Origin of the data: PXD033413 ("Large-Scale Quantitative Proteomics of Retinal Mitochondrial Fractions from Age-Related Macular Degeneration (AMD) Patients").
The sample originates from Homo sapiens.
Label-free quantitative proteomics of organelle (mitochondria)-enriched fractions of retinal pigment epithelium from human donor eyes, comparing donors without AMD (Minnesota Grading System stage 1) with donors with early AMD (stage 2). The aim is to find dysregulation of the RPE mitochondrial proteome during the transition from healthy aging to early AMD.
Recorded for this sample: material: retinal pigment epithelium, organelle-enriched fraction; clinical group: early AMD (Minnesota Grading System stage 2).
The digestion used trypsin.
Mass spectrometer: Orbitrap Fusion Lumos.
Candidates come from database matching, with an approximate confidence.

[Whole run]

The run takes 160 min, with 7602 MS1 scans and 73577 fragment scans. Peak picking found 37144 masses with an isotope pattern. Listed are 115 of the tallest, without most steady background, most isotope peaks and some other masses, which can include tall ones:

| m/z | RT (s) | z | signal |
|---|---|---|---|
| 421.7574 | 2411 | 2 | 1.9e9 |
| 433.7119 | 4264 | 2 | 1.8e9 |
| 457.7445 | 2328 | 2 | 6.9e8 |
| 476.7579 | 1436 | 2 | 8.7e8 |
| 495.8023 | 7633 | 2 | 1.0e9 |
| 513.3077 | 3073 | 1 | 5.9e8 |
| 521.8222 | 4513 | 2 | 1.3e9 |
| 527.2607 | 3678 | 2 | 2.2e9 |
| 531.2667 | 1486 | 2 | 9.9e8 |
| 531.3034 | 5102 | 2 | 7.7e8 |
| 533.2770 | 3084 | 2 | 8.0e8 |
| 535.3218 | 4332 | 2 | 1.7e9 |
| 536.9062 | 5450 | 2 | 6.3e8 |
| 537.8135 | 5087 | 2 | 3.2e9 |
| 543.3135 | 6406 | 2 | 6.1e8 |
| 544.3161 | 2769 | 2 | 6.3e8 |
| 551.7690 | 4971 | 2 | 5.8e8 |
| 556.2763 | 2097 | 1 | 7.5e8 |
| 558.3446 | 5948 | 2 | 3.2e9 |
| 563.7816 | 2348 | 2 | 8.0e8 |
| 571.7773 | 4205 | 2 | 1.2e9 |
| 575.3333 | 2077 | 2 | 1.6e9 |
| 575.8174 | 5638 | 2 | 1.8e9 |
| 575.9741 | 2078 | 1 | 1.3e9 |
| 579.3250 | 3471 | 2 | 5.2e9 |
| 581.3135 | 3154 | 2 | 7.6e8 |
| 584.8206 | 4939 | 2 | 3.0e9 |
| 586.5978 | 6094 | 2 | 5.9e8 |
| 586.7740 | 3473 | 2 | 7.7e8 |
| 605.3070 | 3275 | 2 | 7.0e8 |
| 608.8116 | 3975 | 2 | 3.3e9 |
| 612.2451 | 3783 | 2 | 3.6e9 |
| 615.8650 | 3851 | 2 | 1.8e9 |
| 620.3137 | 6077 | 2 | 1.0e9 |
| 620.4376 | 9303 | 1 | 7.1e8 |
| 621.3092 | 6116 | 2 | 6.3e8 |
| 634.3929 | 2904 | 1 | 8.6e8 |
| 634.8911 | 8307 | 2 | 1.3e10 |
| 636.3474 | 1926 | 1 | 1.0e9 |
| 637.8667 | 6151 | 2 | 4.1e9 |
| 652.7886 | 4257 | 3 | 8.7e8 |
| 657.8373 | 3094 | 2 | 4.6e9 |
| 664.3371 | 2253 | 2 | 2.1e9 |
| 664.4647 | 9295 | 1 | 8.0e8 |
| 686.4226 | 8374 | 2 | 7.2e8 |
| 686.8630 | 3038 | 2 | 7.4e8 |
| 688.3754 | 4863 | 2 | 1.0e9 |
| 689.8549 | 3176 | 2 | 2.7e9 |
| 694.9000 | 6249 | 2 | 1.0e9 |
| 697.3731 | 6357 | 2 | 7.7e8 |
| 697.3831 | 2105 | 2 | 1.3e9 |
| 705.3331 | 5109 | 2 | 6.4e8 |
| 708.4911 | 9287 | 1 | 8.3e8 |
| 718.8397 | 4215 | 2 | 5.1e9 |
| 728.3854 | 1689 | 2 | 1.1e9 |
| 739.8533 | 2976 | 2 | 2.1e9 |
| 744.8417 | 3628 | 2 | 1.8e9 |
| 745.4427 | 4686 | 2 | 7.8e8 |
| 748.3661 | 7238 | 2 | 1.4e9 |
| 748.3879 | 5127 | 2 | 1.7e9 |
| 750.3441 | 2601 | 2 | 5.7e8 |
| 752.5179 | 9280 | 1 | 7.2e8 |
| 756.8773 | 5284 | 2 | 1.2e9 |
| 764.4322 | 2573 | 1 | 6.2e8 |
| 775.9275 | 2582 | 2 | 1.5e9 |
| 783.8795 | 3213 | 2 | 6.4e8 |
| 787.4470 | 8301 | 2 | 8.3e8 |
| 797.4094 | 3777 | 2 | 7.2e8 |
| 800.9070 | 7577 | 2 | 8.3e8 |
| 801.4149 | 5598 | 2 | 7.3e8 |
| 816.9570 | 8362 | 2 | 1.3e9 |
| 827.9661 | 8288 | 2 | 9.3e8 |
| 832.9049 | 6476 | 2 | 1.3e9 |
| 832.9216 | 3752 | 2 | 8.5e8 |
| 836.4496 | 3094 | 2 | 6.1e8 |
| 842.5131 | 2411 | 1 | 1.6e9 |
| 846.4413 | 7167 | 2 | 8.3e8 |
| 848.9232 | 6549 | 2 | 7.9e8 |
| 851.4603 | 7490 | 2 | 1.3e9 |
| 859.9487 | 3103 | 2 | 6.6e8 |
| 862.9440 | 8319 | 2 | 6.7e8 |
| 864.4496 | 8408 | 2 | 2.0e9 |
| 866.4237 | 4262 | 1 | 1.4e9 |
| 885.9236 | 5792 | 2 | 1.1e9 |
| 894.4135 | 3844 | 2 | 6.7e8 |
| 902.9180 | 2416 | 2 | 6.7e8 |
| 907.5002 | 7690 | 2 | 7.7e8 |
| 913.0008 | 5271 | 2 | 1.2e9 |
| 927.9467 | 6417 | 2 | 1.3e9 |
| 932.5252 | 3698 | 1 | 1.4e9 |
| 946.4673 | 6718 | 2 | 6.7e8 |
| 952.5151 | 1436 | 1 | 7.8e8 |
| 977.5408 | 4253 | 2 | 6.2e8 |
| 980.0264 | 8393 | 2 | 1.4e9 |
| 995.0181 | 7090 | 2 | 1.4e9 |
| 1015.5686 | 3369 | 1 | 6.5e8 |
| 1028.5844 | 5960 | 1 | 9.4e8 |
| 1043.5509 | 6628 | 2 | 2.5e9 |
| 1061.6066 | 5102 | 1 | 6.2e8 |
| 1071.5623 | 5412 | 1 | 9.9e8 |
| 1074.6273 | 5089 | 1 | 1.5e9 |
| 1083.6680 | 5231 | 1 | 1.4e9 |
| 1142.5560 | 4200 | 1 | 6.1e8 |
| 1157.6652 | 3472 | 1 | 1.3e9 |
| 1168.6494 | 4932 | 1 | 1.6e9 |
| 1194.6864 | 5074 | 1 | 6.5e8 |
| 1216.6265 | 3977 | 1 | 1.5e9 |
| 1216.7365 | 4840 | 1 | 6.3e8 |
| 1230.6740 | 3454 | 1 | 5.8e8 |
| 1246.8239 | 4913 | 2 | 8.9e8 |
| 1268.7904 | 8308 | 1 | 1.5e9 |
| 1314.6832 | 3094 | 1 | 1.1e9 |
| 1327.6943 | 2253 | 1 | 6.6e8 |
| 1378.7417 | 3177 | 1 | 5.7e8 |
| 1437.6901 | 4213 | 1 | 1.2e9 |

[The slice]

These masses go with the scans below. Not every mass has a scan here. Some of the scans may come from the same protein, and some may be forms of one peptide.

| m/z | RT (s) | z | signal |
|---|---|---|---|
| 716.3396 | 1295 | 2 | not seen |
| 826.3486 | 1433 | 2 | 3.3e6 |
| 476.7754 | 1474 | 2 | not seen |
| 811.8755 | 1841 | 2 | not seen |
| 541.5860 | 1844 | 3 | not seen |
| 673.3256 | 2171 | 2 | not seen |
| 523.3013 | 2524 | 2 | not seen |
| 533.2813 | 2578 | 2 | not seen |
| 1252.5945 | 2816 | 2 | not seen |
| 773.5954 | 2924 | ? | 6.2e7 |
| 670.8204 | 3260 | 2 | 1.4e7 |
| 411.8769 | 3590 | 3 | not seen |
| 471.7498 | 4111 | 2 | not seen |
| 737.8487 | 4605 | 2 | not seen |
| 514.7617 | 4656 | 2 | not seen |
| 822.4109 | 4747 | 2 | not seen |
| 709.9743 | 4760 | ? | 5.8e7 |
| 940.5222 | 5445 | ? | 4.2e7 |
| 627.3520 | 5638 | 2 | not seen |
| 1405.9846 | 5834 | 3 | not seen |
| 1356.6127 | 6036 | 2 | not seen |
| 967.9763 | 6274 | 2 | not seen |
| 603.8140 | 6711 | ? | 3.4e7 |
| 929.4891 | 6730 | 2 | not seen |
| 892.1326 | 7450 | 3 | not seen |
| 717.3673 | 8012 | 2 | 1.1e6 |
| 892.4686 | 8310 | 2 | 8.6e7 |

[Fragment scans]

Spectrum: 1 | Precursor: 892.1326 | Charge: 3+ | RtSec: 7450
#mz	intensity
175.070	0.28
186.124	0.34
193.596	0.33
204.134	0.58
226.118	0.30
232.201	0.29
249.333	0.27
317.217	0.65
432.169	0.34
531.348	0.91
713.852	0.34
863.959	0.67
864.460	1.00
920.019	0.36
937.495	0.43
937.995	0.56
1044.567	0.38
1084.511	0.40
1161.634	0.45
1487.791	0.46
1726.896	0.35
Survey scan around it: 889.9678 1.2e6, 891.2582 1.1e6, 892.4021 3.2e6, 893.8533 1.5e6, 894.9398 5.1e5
Matches:
1. DSTGARVIFPAAEDKDQ(+0.98)DLITIIGK, toss-up, 60%
2. DSTGARVIFPAAEDKDQDLITIIGK with an M+1 precursor, long shot, 25%
A deamidated peptide is hard to tell from a heavier isotope of the unmodified one.
From: Vigilin (HDLBP, Q00341)
Annotated peaks (top candidate):
175.07 a2
186.12 y2-H2O
204.13 y2
317.22 y3
432.17 b5
531.35 y5
864.46 y16^2
938.00 y17^2
1044.57 b10

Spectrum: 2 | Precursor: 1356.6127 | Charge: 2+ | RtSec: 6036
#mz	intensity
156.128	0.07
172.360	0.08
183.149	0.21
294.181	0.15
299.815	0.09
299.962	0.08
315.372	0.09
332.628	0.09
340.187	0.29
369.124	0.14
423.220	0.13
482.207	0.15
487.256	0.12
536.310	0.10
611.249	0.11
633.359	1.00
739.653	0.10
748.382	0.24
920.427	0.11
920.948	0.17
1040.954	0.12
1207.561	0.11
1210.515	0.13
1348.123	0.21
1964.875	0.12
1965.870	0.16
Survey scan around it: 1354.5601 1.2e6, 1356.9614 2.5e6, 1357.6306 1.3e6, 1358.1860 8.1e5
Matches:
1. C(+57.02)Q(-17.03)PIEFDATGNRDYAKDDPLEFK, long shot, 35%
From: Integrin alpha-V (ITGAV, P06756), if the peptide is right
Annotated peaks:
294.18 y2
340.19 internal-PIE
369.12 b3
423.22 y3
482.21 b4
487.26 internal-PIEF
536.31 y4
611.25 b5
633.36 y5
748.38 y6
1348.12 parent-NH3^2
1964.88 b17
1965.87 b17 iso1

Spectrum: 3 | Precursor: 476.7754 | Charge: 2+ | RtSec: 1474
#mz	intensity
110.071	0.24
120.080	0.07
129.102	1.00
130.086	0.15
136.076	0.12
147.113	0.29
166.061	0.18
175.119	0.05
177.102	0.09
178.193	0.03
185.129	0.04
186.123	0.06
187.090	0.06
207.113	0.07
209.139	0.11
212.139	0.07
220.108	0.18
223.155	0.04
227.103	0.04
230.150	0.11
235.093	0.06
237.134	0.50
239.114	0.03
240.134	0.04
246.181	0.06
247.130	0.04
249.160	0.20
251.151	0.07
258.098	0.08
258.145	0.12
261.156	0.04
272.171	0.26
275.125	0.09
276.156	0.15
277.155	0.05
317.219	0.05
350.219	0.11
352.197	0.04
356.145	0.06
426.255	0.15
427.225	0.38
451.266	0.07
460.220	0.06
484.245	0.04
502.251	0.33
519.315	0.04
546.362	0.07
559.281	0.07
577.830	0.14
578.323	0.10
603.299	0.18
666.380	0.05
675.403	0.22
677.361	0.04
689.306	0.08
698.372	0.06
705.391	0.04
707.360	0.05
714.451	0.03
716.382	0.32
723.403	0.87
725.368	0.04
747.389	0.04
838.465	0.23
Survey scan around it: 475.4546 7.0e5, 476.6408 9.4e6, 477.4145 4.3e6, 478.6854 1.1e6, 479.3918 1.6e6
Matches:
1. TKGFTTAVK, near certain, 99%
From: 1-acyl-sn-glycerol-3-phosphate acyltransferase gamma (AGPAT3, Q9NRZ7)
Annotated peaks:
120.08 Imm-F
129.10 y1-H2O
130.09 y1-NH3
147.11 y1
212.14 b2-H2O
230.15 b2
246.18 y2
251.15 y5-H2O^2
317.22 y3
426.26 y8^2
519.32 y5
666.38 y6
705.39 y7-H2O
723.40 y7

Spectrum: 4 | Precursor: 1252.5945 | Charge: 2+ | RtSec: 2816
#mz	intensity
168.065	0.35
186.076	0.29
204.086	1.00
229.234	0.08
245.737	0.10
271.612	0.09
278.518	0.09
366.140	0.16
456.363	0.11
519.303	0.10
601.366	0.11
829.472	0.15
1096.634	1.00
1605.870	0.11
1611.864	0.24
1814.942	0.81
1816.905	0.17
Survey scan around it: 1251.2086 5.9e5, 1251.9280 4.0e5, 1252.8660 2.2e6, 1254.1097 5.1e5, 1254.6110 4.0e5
Matches:
1. AN(+892.32)TTQPGIVEGGQVLK, very likely, 90%
From: Integrin alpha-V (ITGAV, P06756)
Annotated peaks:
168.07 HexNAc-2H2O
186.08 HexNAc-H2O
204.09 HexNAc
366.14 HexHexNAc
601.37 y6
829.47 y8
1096.63 y11
1611.86 Y0
1814.94 Y1

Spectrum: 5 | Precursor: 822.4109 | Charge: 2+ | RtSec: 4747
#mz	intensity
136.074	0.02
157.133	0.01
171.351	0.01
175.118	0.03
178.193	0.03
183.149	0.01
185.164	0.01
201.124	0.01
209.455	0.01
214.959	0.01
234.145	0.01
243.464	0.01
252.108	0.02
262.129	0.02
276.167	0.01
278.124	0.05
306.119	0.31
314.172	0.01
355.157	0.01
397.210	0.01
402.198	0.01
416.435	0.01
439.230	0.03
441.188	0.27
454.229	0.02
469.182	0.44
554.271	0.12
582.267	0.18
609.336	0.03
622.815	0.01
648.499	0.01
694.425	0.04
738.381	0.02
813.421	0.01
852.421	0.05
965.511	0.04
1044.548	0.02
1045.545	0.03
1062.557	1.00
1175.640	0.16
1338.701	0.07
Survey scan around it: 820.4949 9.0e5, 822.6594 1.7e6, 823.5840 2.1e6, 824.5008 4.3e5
Matches:
1. (-17.03)-QGHYLPLNEAVYTR, near certain, 99%
From: Long-chain fatty acid transport protein 1 (SLC27A1, Q6PCB7)
Annotated peaks:
136.07 Imm-Y
175.12 y1
276.17 y2
278.12 a3
306.12 b3
439.23 y3
441.19 a4
454.23 internal-PLNE
469.18 b4
554.27 a5
582.27 b5
609.34 y5
738.38 y6
852.42 y7
965.51 y8
1044.55 y9-H2O
1062.56 y9
1175.64 y10
1338.70 y11

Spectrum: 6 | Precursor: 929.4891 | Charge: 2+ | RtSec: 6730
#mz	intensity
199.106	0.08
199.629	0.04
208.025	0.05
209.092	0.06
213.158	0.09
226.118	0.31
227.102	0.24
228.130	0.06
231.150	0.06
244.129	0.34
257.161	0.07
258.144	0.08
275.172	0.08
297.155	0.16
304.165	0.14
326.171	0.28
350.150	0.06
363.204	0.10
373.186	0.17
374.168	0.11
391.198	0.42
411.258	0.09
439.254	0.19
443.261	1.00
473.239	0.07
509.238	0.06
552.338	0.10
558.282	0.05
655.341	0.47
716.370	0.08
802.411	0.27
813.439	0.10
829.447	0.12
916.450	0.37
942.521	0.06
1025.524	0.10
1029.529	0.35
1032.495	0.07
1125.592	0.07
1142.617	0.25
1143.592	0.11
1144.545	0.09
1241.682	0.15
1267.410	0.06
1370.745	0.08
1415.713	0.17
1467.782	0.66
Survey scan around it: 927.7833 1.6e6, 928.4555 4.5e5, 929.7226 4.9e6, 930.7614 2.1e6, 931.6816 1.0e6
Matches:
1. DKFPEVIINFPDPAQK, near certain, 99%
From: Vigilin (HDLBP, Q00341)
Annotated peaks:
213.16 internal-VI
226.12 b2-H2O
227.10 b2-NH3
244.13 b2
257.16 y2-H2O
258.14 y2-NH3
275.17 y2
297.16 internal-PAQ
326.17 internal-PEV
363.20 a3
373.19 b3-H2O
374.17 b3-NH3
391.20 b3
439.25 internal-PEVI
443.26 y4
473.24 internal-FPEV
509.24 internal-PDPAQ
552.34 internal-PEVII
558.28 y5
655.34 y6
716.37 b6
802.41 y7
829.45 b7
916.45 y8
942.52 b8
1029.53 y9
1125.59 y10-NH3
1142.62 y10
1241.68 y11
1370.75 y12
1415.71 b12
1467.78 y13

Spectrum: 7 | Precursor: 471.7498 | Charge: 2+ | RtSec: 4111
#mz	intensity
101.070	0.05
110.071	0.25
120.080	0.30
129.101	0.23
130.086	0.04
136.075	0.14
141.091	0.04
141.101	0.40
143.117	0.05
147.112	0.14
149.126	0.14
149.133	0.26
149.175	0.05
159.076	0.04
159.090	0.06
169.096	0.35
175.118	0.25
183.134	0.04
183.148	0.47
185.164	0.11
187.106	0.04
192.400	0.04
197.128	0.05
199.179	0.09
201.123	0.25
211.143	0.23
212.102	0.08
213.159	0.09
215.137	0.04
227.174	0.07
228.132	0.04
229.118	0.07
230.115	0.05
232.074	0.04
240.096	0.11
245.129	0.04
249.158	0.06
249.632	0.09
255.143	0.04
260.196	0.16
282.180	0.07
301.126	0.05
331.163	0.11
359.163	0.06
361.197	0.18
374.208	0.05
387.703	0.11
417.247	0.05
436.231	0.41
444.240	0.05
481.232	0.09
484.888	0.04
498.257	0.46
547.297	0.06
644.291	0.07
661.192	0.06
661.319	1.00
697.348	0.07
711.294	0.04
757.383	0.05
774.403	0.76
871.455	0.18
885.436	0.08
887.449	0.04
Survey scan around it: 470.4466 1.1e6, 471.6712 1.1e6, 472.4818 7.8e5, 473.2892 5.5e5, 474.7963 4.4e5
Matches:
1. APLYHWR, near certain, 99%
From: Integrin alpha-V (ITGAV, P06756) (or a close relative)
Annotated peaks:
110.07 Imm-H
136.08 Imm-Y
141.10 a2
159.09 Imm-W
169.10 b2
175.12 y1
183.15 internal-PL-CO
211.14 internal-PL
282.18 b3
331.16 y4^2
361.20 y2
374.21 internal-PLY
387.70 y5^2
436.23 y6^2
481.23 y3-NH3
498.26 y3
644.29 y4-NH3
661.32 y4
697.35 internal-PLYHW
757.38 y5-NH3
774.40 y5
871.46 y6

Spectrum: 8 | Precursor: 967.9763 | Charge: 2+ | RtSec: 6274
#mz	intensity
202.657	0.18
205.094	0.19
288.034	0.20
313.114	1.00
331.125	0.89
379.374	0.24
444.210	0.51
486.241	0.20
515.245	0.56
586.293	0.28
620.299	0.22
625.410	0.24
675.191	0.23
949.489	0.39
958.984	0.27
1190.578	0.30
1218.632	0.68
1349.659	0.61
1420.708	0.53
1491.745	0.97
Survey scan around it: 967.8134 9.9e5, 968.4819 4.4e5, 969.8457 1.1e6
Matches:
1. (+27.99)-SGTGIAAMSVMRPEQIMK, long shot, 35%
From: V-type proton ATPase 16 kDa proteolipid subunit c (ATP6V0C, P27449), if the peptide is right
Annotated peaks:
313.11 b4-H2O
331.13 b4
444.21 b5
515.25 b6
1218.63 y10
1420.71 y12
1491.75 y13

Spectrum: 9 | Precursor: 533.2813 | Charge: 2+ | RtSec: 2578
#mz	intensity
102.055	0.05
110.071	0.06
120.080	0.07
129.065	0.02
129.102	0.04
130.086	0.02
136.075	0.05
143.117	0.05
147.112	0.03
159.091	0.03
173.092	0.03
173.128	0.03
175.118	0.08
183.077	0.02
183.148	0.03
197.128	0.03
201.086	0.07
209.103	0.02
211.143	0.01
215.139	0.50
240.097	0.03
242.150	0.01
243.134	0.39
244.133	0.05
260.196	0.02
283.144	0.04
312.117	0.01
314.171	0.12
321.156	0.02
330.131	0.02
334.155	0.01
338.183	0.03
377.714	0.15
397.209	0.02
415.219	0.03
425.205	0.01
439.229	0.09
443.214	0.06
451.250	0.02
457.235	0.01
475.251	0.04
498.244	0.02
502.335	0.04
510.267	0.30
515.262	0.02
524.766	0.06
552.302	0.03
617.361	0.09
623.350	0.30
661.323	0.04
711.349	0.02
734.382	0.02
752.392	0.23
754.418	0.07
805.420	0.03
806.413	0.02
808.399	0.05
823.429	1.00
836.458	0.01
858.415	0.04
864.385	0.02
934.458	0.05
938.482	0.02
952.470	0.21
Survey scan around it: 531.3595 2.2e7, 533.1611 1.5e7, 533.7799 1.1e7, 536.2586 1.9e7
Matches:
1. LEAEIATYR, near certain, 99%
From: Keratin, type I cytoskeletal 18 (KRT18, P05783) (or a close relative)
Annotated peaks:
102.06 Imm-E
136.08 Imm-Y
173.09 internal-AT
175.12 y1
183.08 internal-EA-H2O
201.09 internal-EA
215.14 a2
243.13 b2
312.12 internal-EAE-H2O
314.17 b3
321.16 y2-NH3
330.13 internal-EAE
338.18 y2
415.22 a4
425.21 b4-H2O
439.23 y3
443.21 b4
510.27 y4
524.77 parent-NH3^2
623.35 y5
734.38 y6-H2O
752.39 y6
805.42 y7-H2O
823.43 y7
934.46 y8-H2O
952.47 y8

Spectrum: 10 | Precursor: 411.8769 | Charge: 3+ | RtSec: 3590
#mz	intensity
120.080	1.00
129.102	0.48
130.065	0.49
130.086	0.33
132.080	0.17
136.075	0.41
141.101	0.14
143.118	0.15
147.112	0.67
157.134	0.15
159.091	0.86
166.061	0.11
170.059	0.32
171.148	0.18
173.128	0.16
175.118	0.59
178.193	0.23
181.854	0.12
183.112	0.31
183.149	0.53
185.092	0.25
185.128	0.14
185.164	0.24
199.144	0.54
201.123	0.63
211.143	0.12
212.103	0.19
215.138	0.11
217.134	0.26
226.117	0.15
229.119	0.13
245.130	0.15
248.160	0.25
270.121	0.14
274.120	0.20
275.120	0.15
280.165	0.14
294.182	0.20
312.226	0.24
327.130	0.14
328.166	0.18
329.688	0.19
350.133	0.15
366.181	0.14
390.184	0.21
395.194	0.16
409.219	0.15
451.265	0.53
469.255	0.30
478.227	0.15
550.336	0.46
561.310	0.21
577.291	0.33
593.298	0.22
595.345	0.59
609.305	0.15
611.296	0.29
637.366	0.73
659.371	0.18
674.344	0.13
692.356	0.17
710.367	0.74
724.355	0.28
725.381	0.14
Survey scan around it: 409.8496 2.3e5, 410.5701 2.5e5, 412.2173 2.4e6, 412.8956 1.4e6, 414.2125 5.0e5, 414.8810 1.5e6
Matches: unidentified

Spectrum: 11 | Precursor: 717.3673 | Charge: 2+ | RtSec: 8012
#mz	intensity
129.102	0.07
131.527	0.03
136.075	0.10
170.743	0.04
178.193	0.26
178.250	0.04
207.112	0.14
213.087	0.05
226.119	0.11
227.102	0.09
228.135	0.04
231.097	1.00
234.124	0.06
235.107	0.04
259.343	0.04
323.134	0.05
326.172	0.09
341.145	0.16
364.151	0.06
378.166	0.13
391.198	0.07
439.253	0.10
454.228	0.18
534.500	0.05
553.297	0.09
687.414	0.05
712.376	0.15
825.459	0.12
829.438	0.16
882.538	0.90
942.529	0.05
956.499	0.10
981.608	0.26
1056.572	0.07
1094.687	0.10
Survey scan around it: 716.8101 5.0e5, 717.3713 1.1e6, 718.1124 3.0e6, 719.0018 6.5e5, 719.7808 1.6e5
Relative to scan 6, the neutral mass is about 424.24 Da lighter. Shared peaks include scan 6's b3, b7 and b8. Moved by the same mass: that scan's y6 to 231.10 (y2 here), y7 to 378.17 (y3 here).
Matches:
1. DKFPEVIINFPD, very likely, 90%
From: Vigilin (HDLBP, Q00341)
Annotated peaks:
213.09 y2-H2O
226.12 b2-H2O
227.10 b2-NH3
231.10 y2
326.17 internal-PEV
378.17 y3
391.20 b3
439.25 internal-PEVI
829.44 b7
942.53 b8
1056.57 b9

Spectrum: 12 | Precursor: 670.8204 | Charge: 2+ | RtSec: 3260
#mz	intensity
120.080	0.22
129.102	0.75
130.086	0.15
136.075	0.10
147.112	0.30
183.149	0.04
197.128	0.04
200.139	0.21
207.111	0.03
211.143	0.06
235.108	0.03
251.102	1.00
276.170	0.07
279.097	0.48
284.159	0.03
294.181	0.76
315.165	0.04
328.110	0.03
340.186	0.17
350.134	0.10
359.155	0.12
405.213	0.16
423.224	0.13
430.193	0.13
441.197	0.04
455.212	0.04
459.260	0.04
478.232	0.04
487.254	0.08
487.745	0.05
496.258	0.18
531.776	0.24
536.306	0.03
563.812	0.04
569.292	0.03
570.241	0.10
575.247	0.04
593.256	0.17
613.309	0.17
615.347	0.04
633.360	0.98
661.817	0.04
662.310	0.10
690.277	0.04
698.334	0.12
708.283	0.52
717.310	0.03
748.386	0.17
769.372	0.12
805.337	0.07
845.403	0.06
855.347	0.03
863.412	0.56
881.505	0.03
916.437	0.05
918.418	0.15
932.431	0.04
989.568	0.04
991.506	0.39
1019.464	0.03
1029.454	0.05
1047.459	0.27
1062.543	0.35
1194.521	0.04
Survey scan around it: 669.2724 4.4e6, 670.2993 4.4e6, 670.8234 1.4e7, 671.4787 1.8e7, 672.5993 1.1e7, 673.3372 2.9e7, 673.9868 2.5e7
Matches:
1. DYAKDDPLEFK, near certain, 99%
From: Integrin alpha-V (ITGAV, P06756)
Annotated peaks:
120.08 Imm-F
129.10 y1-H2O
130.09 y1-NH3
136.08 Imm-Y
147.11 y1
183.15 internal-PL-CO
200.14 internal-AK
207.11 internal-YA-CO
211.14 internal-PL
235.11 internal-YA
251.10 a2
276.17 y2-H2O
279.10 b2
294.18 y2
315.17 internal-AKD
340.19 internal-PLE
350.13 b3
359.16 internal-KDD
405.21 y3-H2O
423.22 y3
430.19 internal-AKDD
441.20 internal-DDPL
455.21 internal-DPLE
478.23 b4
487.25 y8-H2O^2
487.75 y8-NH3^2
496.26 y8^2
531.78 y9^2
536.31 y4
575.25 b5-H2O
593.26 b5
613.31 y10^2
615.35 y5-H2O
633.36 y5
661.82 parent-H2O^2
662.31 parent-NH3^2
690.28 b6-H2O
708.28 b6
748.39 y6
805.34 b7
845.40 y7-H2O
863.41 y7
918.42 b8
991.51 y8
1019.46 a9
1029.45 b9-H2O
1047.46 b9
1062.54 y9
1194.52 b10

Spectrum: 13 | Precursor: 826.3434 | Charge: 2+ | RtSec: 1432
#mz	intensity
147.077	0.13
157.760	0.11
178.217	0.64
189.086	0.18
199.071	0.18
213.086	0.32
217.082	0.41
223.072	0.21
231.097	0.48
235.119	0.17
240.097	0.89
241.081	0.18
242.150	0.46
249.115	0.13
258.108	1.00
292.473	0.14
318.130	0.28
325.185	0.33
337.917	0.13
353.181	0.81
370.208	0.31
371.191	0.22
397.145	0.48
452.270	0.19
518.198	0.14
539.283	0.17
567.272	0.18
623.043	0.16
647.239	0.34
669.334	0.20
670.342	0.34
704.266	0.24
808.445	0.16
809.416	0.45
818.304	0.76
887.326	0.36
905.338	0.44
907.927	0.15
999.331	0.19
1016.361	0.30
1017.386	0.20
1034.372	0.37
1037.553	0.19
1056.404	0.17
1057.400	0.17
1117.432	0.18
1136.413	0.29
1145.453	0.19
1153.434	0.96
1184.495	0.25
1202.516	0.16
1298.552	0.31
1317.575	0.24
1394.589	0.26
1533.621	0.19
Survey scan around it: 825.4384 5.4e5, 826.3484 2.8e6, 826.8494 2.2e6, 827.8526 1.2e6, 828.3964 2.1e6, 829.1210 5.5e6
Matches:
1. EQLQPHEN(-17.03)GEGNSET, long shot, 35%
From: Integrin alpha-V (ITGAV, P06756), if the peptide is right
Annotated peaks:
231.10 y2-H2O
240.10 b2-H2O
241.08 b2-NH3
258.11 b2
318.13 y3-H2O
353.18 b3-H2O
370.21 internal-QLQ
371.19 b3
518.20 internal-PHEN(-17.03)G
647.24 internal-PHEN(-17.03)GE
1056.40 y10
1057.40 y10 iso1
1136.41 y11-NH3
1153.43 y11
1184.50 b11-H2O
1202.52 b11
1298.55 b12-H2O
1394.59 y13

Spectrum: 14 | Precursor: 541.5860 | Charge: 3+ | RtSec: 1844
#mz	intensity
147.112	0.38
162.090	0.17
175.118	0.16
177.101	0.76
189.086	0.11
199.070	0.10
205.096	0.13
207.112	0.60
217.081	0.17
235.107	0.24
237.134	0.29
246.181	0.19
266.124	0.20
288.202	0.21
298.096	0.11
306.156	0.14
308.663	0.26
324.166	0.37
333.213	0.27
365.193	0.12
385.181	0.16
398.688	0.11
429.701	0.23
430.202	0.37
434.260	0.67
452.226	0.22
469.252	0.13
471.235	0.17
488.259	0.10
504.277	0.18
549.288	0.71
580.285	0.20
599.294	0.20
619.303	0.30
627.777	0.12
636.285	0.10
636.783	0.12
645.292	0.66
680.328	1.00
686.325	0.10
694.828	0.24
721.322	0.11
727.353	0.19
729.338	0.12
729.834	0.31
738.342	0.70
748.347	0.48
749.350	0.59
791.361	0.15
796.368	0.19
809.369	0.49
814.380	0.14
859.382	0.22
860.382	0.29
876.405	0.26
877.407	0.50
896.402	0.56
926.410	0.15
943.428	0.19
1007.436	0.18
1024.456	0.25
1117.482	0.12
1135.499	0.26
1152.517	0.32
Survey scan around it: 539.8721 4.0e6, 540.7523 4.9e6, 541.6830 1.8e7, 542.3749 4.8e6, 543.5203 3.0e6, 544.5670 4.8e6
Matches:
1. FSVHQQSEMDTSVK, near certain, 99%
From: Integrin alpha-V (ITGAV, P06756)
Annotated peaks:
147.11 y1
189.09 internal-TS
199.07 internal-SE-H2O
207.11 a2
217.08 internal-SE
235.11 b2
237.13 internal-VH
246.18 y2
266.12 internal-HQ
306.16 internal-SVH-H2O
324.17 internal-SVH
333.21 y3
365.19 internal-VHQ
398.69 b7-H2O^2
434.26 y4
452.23 internal-SVHQ
471.24 b4
549.29 y5
599.29 b5
636.29 y11-H2O^2
636.78 y11-NH3^2
645.29 y11^2
680.33 y6
694.83 y12^2
727.35 b6
729.34 y13-H2O^2
738.34 y13^2
791.36 y7-H2O
796.37 b7-H2O
809.37 y7
814.38 b7
896.40 y8
943.43 b8
1007.44 y9-NH3
1024.46 y9
1135.50 y10-NH3
1152.52 y10

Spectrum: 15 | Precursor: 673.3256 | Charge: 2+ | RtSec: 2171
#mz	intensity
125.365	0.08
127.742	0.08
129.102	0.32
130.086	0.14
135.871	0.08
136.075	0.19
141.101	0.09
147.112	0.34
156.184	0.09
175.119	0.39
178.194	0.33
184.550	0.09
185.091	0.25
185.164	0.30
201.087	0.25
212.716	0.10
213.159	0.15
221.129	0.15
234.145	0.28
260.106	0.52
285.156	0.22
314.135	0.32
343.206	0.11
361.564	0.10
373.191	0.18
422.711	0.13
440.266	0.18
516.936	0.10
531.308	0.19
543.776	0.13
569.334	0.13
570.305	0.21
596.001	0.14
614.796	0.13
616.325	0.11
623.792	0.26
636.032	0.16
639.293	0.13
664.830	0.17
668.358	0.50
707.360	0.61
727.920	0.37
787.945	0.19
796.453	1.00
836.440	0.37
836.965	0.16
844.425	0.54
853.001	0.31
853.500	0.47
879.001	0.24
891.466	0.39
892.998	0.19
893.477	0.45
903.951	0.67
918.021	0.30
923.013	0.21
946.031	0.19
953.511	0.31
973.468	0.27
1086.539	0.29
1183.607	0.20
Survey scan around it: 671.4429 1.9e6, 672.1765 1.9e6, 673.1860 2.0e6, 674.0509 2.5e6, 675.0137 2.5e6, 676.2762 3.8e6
Matches:
1. VC(+57.02)IEHHTFFR, near certain, 99%
From: Band 4.1-like protein 1 (EPB41L1, Q9H4G0)
Annotated peaks:
175.12 y1
260.11 b2
373.19 b3
422.71 y6^2
543.78 y8^2
570.31 y4
614.80 y9-H2O^2
623.79 y9^2
639.29 b5
707.36 y5
844.43 y6
973.47 y7
1086.54 y8

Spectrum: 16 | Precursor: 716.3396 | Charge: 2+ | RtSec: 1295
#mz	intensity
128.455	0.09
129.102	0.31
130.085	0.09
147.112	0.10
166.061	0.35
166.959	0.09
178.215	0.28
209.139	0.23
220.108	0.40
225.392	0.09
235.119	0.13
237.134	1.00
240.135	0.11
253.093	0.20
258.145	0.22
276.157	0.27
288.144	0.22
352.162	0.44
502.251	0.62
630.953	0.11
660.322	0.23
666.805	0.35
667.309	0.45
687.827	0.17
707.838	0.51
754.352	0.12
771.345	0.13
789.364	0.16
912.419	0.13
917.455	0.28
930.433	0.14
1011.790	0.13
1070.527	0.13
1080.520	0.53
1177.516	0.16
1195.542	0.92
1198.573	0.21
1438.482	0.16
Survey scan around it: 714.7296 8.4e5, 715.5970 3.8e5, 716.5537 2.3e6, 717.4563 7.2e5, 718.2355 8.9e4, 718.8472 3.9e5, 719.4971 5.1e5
Matches:
1. VHDYKEGTPEEK, near certain, 99%
From: Rab-like protein 3 (RABL3, Q5HYI8)
Annotated peaks:
129.10 y1-H2O
130.09 y1-NH3
147.11 y1
209.14 a2
237.13 b2
253.09 internal-HD
258.15 y2-H2O
276.16 y2
352.16 b3
502.25 y4
660.32 y6
666.81 y11^2
667.31 y11^2 iso1
707.84 parent-NH3^2
754.35 b6-H2O
771.35 y7-H2O
789.36 y7
912.42 b8-H2O
917.46 y8
930.43 b8
1080.52 y9
1195.54 y10

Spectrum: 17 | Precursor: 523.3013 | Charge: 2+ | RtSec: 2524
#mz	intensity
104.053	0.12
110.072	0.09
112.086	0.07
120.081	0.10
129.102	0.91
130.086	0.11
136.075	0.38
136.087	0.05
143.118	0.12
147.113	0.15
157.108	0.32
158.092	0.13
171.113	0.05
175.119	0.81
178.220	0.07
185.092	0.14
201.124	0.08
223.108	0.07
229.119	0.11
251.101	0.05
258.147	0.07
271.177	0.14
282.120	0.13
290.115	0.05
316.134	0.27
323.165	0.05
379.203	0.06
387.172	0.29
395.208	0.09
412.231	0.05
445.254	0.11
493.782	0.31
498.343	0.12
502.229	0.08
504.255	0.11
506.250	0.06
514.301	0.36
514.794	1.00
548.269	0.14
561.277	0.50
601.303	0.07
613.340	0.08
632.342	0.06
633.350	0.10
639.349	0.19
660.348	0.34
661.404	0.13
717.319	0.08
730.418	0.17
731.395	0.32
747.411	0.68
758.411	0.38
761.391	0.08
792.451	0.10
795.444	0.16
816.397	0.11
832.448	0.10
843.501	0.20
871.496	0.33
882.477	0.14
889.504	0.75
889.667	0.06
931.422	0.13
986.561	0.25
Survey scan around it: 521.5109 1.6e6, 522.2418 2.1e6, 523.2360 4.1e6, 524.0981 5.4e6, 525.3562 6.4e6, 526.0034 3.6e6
Matches:
1. RPMYPILR, near certain, 99%
From: Ubiquitin conjugation factor E4 A (UBE4A, Q14139)
Annotated peaks:
104.05 Imm-M
112.09 Imm-R-NH3
136.08 Imm-Y
157.11 y1-H2O
158.09 y1-NH3
175.12 y1
271.18 y2-NH3
323.17 b5^2
445.25 y7^2
498.34 y4
514.30 parent-H2O^2
514.79 parent-NH3^2
548.27 b4
661.40 y5
730.42 a6
758.41 b6
792.45 y6
843.50 a7
871.50 b7
889.50 y7

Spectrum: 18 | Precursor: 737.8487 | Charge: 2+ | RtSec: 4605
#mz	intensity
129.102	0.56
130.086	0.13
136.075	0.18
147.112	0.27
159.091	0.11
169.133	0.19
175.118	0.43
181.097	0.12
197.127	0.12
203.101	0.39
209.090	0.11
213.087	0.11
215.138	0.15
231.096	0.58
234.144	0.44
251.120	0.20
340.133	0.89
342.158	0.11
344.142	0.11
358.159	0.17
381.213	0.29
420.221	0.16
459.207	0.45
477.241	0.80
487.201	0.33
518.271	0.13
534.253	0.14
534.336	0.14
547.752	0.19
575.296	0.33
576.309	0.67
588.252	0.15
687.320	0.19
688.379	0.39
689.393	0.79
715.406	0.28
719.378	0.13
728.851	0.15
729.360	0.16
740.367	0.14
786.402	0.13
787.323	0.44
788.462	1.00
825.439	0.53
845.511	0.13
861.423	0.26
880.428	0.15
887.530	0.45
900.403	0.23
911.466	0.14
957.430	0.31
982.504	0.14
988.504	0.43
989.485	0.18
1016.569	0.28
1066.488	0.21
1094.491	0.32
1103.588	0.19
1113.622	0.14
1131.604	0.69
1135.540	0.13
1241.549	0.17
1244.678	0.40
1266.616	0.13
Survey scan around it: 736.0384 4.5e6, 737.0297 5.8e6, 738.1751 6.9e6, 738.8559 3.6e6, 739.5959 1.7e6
Matches:
1. (-17.03)-QPMFYHLGHFSK, near certain, 99%
From: Lysosomal acid glucosylceramidase (GBA1, P04062)
Annotated peaks:
129.10 y1-H2O
130.09 y1-NH3
136.08 Imm-Y
147.11 y1
181.10 a2
209.09 b2
234.14 y2
340.13 b3
342.16 internal-GHF
381.21 y3
459.21 a4
487.20 b4
518.27 y4
547.75 b9^2
575.30 y5
688.38 y6
728.85 parent-H2O^2
787.32 b6
825.44 y7
900.40 b7
957.43 b8
988.50 y8
1066.49 a9
1094.49 b9
1241.55 b10
1266.62 y10

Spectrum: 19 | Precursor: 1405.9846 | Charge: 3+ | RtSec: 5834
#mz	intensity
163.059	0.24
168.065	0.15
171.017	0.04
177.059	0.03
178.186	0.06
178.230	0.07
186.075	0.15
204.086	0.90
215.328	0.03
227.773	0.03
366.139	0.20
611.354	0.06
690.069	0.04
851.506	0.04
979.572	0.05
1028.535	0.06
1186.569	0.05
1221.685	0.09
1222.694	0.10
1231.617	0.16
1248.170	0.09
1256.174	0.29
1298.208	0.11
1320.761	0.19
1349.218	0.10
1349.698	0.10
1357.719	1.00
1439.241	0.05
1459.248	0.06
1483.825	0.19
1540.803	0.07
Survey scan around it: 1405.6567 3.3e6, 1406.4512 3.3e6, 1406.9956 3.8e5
Matches:
1. ARPVITVNAGLEVYPSILNQDN(+1702.58)K with an M+2 precursor, very likely, 90%
From: Integrin alpha-V (ITGAV, P06756)
Annotated peaks:
168.07 HexNAc-2H2O
186.08 HexNAc-H2O
204.09 HexNAc
366.14 HexHexNAc
611.35 b12^2
851.51 b8
979.57 b10
1028.54 y9
1221.69 b12
1222.69 b12 iso1
1256.17 Y0^2
1320.76 b13
1357.72 Y1^2
1459.25 Y2^2
1483.83 b14

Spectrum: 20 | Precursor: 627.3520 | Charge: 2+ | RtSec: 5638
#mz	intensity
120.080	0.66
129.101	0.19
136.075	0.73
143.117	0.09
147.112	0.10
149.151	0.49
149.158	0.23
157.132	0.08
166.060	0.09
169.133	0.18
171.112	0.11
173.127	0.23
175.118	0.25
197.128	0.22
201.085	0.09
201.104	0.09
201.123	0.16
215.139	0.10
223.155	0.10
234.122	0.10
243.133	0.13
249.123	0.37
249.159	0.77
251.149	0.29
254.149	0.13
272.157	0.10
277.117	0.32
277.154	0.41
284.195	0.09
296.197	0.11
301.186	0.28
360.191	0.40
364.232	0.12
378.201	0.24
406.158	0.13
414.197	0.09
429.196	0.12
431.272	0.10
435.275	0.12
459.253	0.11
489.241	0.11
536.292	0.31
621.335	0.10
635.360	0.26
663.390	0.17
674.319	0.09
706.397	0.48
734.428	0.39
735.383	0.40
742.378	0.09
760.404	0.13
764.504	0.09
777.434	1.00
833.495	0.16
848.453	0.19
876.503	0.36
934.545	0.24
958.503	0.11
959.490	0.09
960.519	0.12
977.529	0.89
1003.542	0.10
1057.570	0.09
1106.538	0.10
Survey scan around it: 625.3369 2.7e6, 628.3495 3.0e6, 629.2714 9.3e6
Matches: none found

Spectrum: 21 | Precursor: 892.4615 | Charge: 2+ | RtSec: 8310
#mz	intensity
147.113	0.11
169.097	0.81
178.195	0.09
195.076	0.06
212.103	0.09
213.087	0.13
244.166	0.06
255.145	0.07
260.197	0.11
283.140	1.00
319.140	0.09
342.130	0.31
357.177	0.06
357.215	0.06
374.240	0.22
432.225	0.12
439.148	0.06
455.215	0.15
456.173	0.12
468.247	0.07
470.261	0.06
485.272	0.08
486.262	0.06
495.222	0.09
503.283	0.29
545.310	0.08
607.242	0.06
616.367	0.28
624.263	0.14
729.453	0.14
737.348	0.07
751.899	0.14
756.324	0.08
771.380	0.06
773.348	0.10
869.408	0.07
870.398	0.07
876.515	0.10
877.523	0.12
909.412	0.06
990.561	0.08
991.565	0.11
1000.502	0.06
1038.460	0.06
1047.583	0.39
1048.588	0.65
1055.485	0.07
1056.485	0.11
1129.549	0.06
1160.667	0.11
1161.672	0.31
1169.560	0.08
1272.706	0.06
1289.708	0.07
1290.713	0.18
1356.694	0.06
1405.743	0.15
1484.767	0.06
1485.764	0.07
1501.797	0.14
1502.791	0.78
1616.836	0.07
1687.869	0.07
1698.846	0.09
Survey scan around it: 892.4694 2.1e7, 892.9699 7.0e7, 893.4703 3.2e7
Matches: not identified

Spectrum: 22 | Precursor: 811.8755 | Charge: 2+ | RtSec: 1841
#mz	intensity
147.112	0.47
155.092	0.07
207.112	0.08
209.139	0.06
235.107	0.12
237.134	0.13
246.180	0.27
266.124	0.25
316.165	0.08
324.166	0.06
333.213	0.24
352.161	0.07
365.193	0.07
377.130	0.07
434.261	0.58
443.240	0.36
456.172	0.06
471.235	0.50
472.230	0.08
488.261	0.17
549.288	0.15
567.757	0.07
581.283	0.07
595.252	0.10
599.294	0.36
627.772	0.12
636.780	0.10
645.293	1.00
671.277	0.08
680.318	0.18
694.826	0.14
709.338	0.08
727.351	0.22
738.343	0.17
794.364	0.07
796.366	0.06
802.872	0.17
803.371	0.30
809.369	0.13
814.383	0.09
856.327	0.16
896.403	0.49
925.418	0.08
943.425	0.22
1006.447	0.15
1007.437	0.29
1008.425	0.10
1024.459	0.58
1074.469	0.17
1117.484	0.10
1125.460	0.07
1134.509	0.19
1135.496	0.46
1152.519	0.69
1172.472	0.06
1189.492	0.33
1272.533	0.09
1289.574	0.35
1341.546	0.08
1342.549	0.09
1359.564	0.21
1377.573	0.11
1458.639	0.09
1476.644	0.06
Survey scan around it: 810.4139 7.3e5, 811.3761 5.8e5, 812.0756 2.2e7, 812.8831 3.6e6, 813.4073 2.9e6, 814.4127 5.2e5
The same neutral mass as scan 14, in a different charge state and at about the same time. Shared peaks include that scan's y5, y7, y8, y9, y10, y11^2, y12^2 and y13^2.
Matches:
1. FSVHQQSEMDTSVK, near certain, 99%
From: Integrin alpha-V (ITGAV, P06756)
Annotated peaks:
147.11 y1
207.11 a2
209.14 internal-VH-CO
235.11 b2
237.13 internal-VH
246.18 y2
266.12 internal-HQ
316.17 b3-H2O
324.17 internal-SVH
333.21 y3
365.19 internal-VHQ
434.26 y4
443.24 a4
471.24 b4
549.29 y5
567.76 y10-H2O^2
581.28 b5-H2O
595.25 b10^2
599.29 b5
645.29 y11^2
694.83 y12^2
709.34 b6-H2O
727.35 b6
738.34 y13^2
796.37 b7-H2O
802.87 parent-H2O^2
803.37 parent-NH3^2
809.37 y7
814.38 b7
896.40 y8
925.42 b8-H2O
943.43 b8
1006.45 y9-H2O
1007.44 y9-NH3
1024.46 y9
1074.47 b9
1134.51 y10-H2O
1135.50 y10-NH3
1152.52 y10
1172.47 b10-NH3
1189.49 b10
1272.53 b11-H2O
1289.57 y11
1359.56 b12-H2O
1377.57 b12
1458.64 b13-H2O
1476.64 b13

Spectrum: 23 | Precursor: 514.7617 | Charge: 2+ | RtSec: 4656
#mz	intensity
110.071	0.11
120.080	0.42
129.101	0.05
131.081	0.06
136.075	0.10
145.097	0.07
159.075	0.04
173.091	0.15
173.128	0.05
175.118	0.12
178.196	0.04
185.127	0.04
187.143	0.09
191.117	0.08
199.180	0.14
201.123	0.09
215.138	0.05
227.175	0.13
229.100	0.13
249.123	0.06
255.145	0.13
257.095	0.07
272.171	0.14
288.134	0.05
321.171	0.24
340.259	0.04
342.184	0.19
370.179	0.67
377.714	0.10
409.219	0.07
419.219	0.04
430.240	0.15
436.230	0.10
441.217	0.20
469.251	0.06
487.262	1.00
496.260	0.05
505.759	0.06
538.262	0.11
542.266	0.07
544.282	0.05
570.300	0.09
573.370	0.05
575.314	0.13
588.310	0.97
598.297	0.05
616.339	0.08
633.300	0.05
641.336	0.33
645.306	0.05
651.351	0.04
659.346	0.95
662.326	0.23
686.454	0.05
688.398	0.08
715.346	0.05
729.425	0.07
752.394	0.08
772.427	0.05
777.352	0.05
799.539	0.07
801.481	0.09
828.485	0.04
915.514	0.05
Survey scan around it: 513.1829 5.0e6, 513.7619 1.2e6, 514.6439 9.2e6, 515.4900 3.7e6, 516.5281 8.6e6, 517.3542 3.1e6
Matches:
1. C(+39.99)LIATGGTPR, likely, 75%
From: Apoptosis-inducing factor 1, mitochondrial (AIFM1, O95831), if the peptide is right
Annotated peaks:
131.08 internal-TG-CO
145.10 internal-AT-CO
159.08 internal-TG
173.09 internal-AT
175.12 y1
185.13 internal-IA
199.18 internal-LI-CO
227.18 internal-LI
229.10 a2
255.15 y2-NH3
257.10 b2
272.17 y2
321.17 y7-H2O^2
342.18 a3
370.18 b3
377.71 y8-H2O^2
430.24 y4
441.22 b4
469.25 y5-H2O
487.26 y5
505.76 parent-H2O^2
542.27 b5
570.30 y6-H2O
588.31 y6
641.34 y7-H2O
659.35 y7
772.43 y8

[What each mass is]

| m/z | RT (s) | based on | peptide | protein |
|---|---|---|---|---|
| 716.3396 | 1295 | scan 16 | VHDYKEGTPEEK | RABL3 |
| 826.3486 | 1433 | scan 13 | EQLQPHEN(-17.03)GEGNSET (only a guess) | ITGAV, if the peptide is right |
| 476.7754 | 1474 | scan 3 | TKGFTTAVK | AGPAT3 |
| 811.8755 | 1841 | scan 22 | FSVHQQSEMDTSVK | ITGAV |
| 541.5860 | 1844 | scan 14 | FSVHQQSEMDTSVK | ITGAV |
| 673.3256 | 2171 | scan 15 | VC(+57.02)IEHHTFFR | EPB41L1 |
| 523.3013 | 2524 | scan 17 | RPMYPILR | UBE4A |
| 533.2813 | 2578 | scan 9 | LEAEIATYR | KRT18 (or a close relative) |
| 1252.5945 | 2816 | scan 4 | AN(+892.32)TTQPGIVEGGQVLK | ITGAV |
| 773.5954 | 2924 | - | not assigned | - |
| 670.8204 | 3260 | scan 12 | DYAKDDPLEFK | ITGAV |
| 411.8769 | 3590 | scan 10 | not assigned | - |
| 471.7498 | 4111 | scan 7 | APLYHWR | ITGAV (or a close relative) |
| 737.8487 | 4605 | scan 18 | (-17.03)-QPMFYHLGHFSK | GBA1 |
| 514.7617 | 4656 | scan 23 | C(+39.99)LIATGGTPR (uncertain) | AIFM1, if the peptide is right |
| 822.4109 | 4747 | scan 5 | (-17.03)-QGHYLPLNEAVYTR | SLC27A1 |
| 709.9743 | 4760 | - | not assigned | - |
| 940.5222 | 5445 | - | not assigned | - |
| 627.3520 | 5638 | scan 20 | not assigned | - |
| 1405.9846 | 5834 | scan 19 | ARPVITVNAGLEVYPSILNQDN(+1702.58)K with an M+2 precursor | ITGAV |
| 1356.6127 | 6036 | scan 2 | C(+57.02)Q(-17.03)PIEFDATGNRDYAKDDPLEFK (only a guess) | ITGAV, if the peptide is right |
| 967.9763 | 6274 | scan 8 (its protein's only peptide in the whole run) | (+27.99)-SGTGIAAMSVMRPEQIMK (only a guess) | ATP6V0C, if the peptide is right (rests on one peptide) |
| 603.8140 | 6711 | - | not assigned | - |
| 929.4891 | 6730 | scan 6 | DKFPEVIINFPDPAQK | HDLBP |
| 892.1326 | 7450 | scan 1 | DSTGARVIFPAAEDKDQ(+0.98)DLITIIGK (uncertain) | HDLBP |
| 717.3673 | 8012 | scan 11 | DKFPEVIINFPD | HDLBP |
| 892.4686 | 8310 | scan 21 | not assigned | - |

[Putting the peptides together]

- Scans 1, 6 and 11: 3 peptides of Vigilin (HDLBP, Q00341). These scans cover residues 535-550 and 755-779 of its 1268 residues.
- Scans 4, 7, 12, 14, 19 and 22: 5 peptides of Integrin alpha-V (ITGAV, P06756). These scans cover residues 73-88, 109-119, 139-145, 467-489 and 729-742 of its 1048 residues. 1 of the peptides could also come from a close relative. Scans 2 and 13 may belong here too.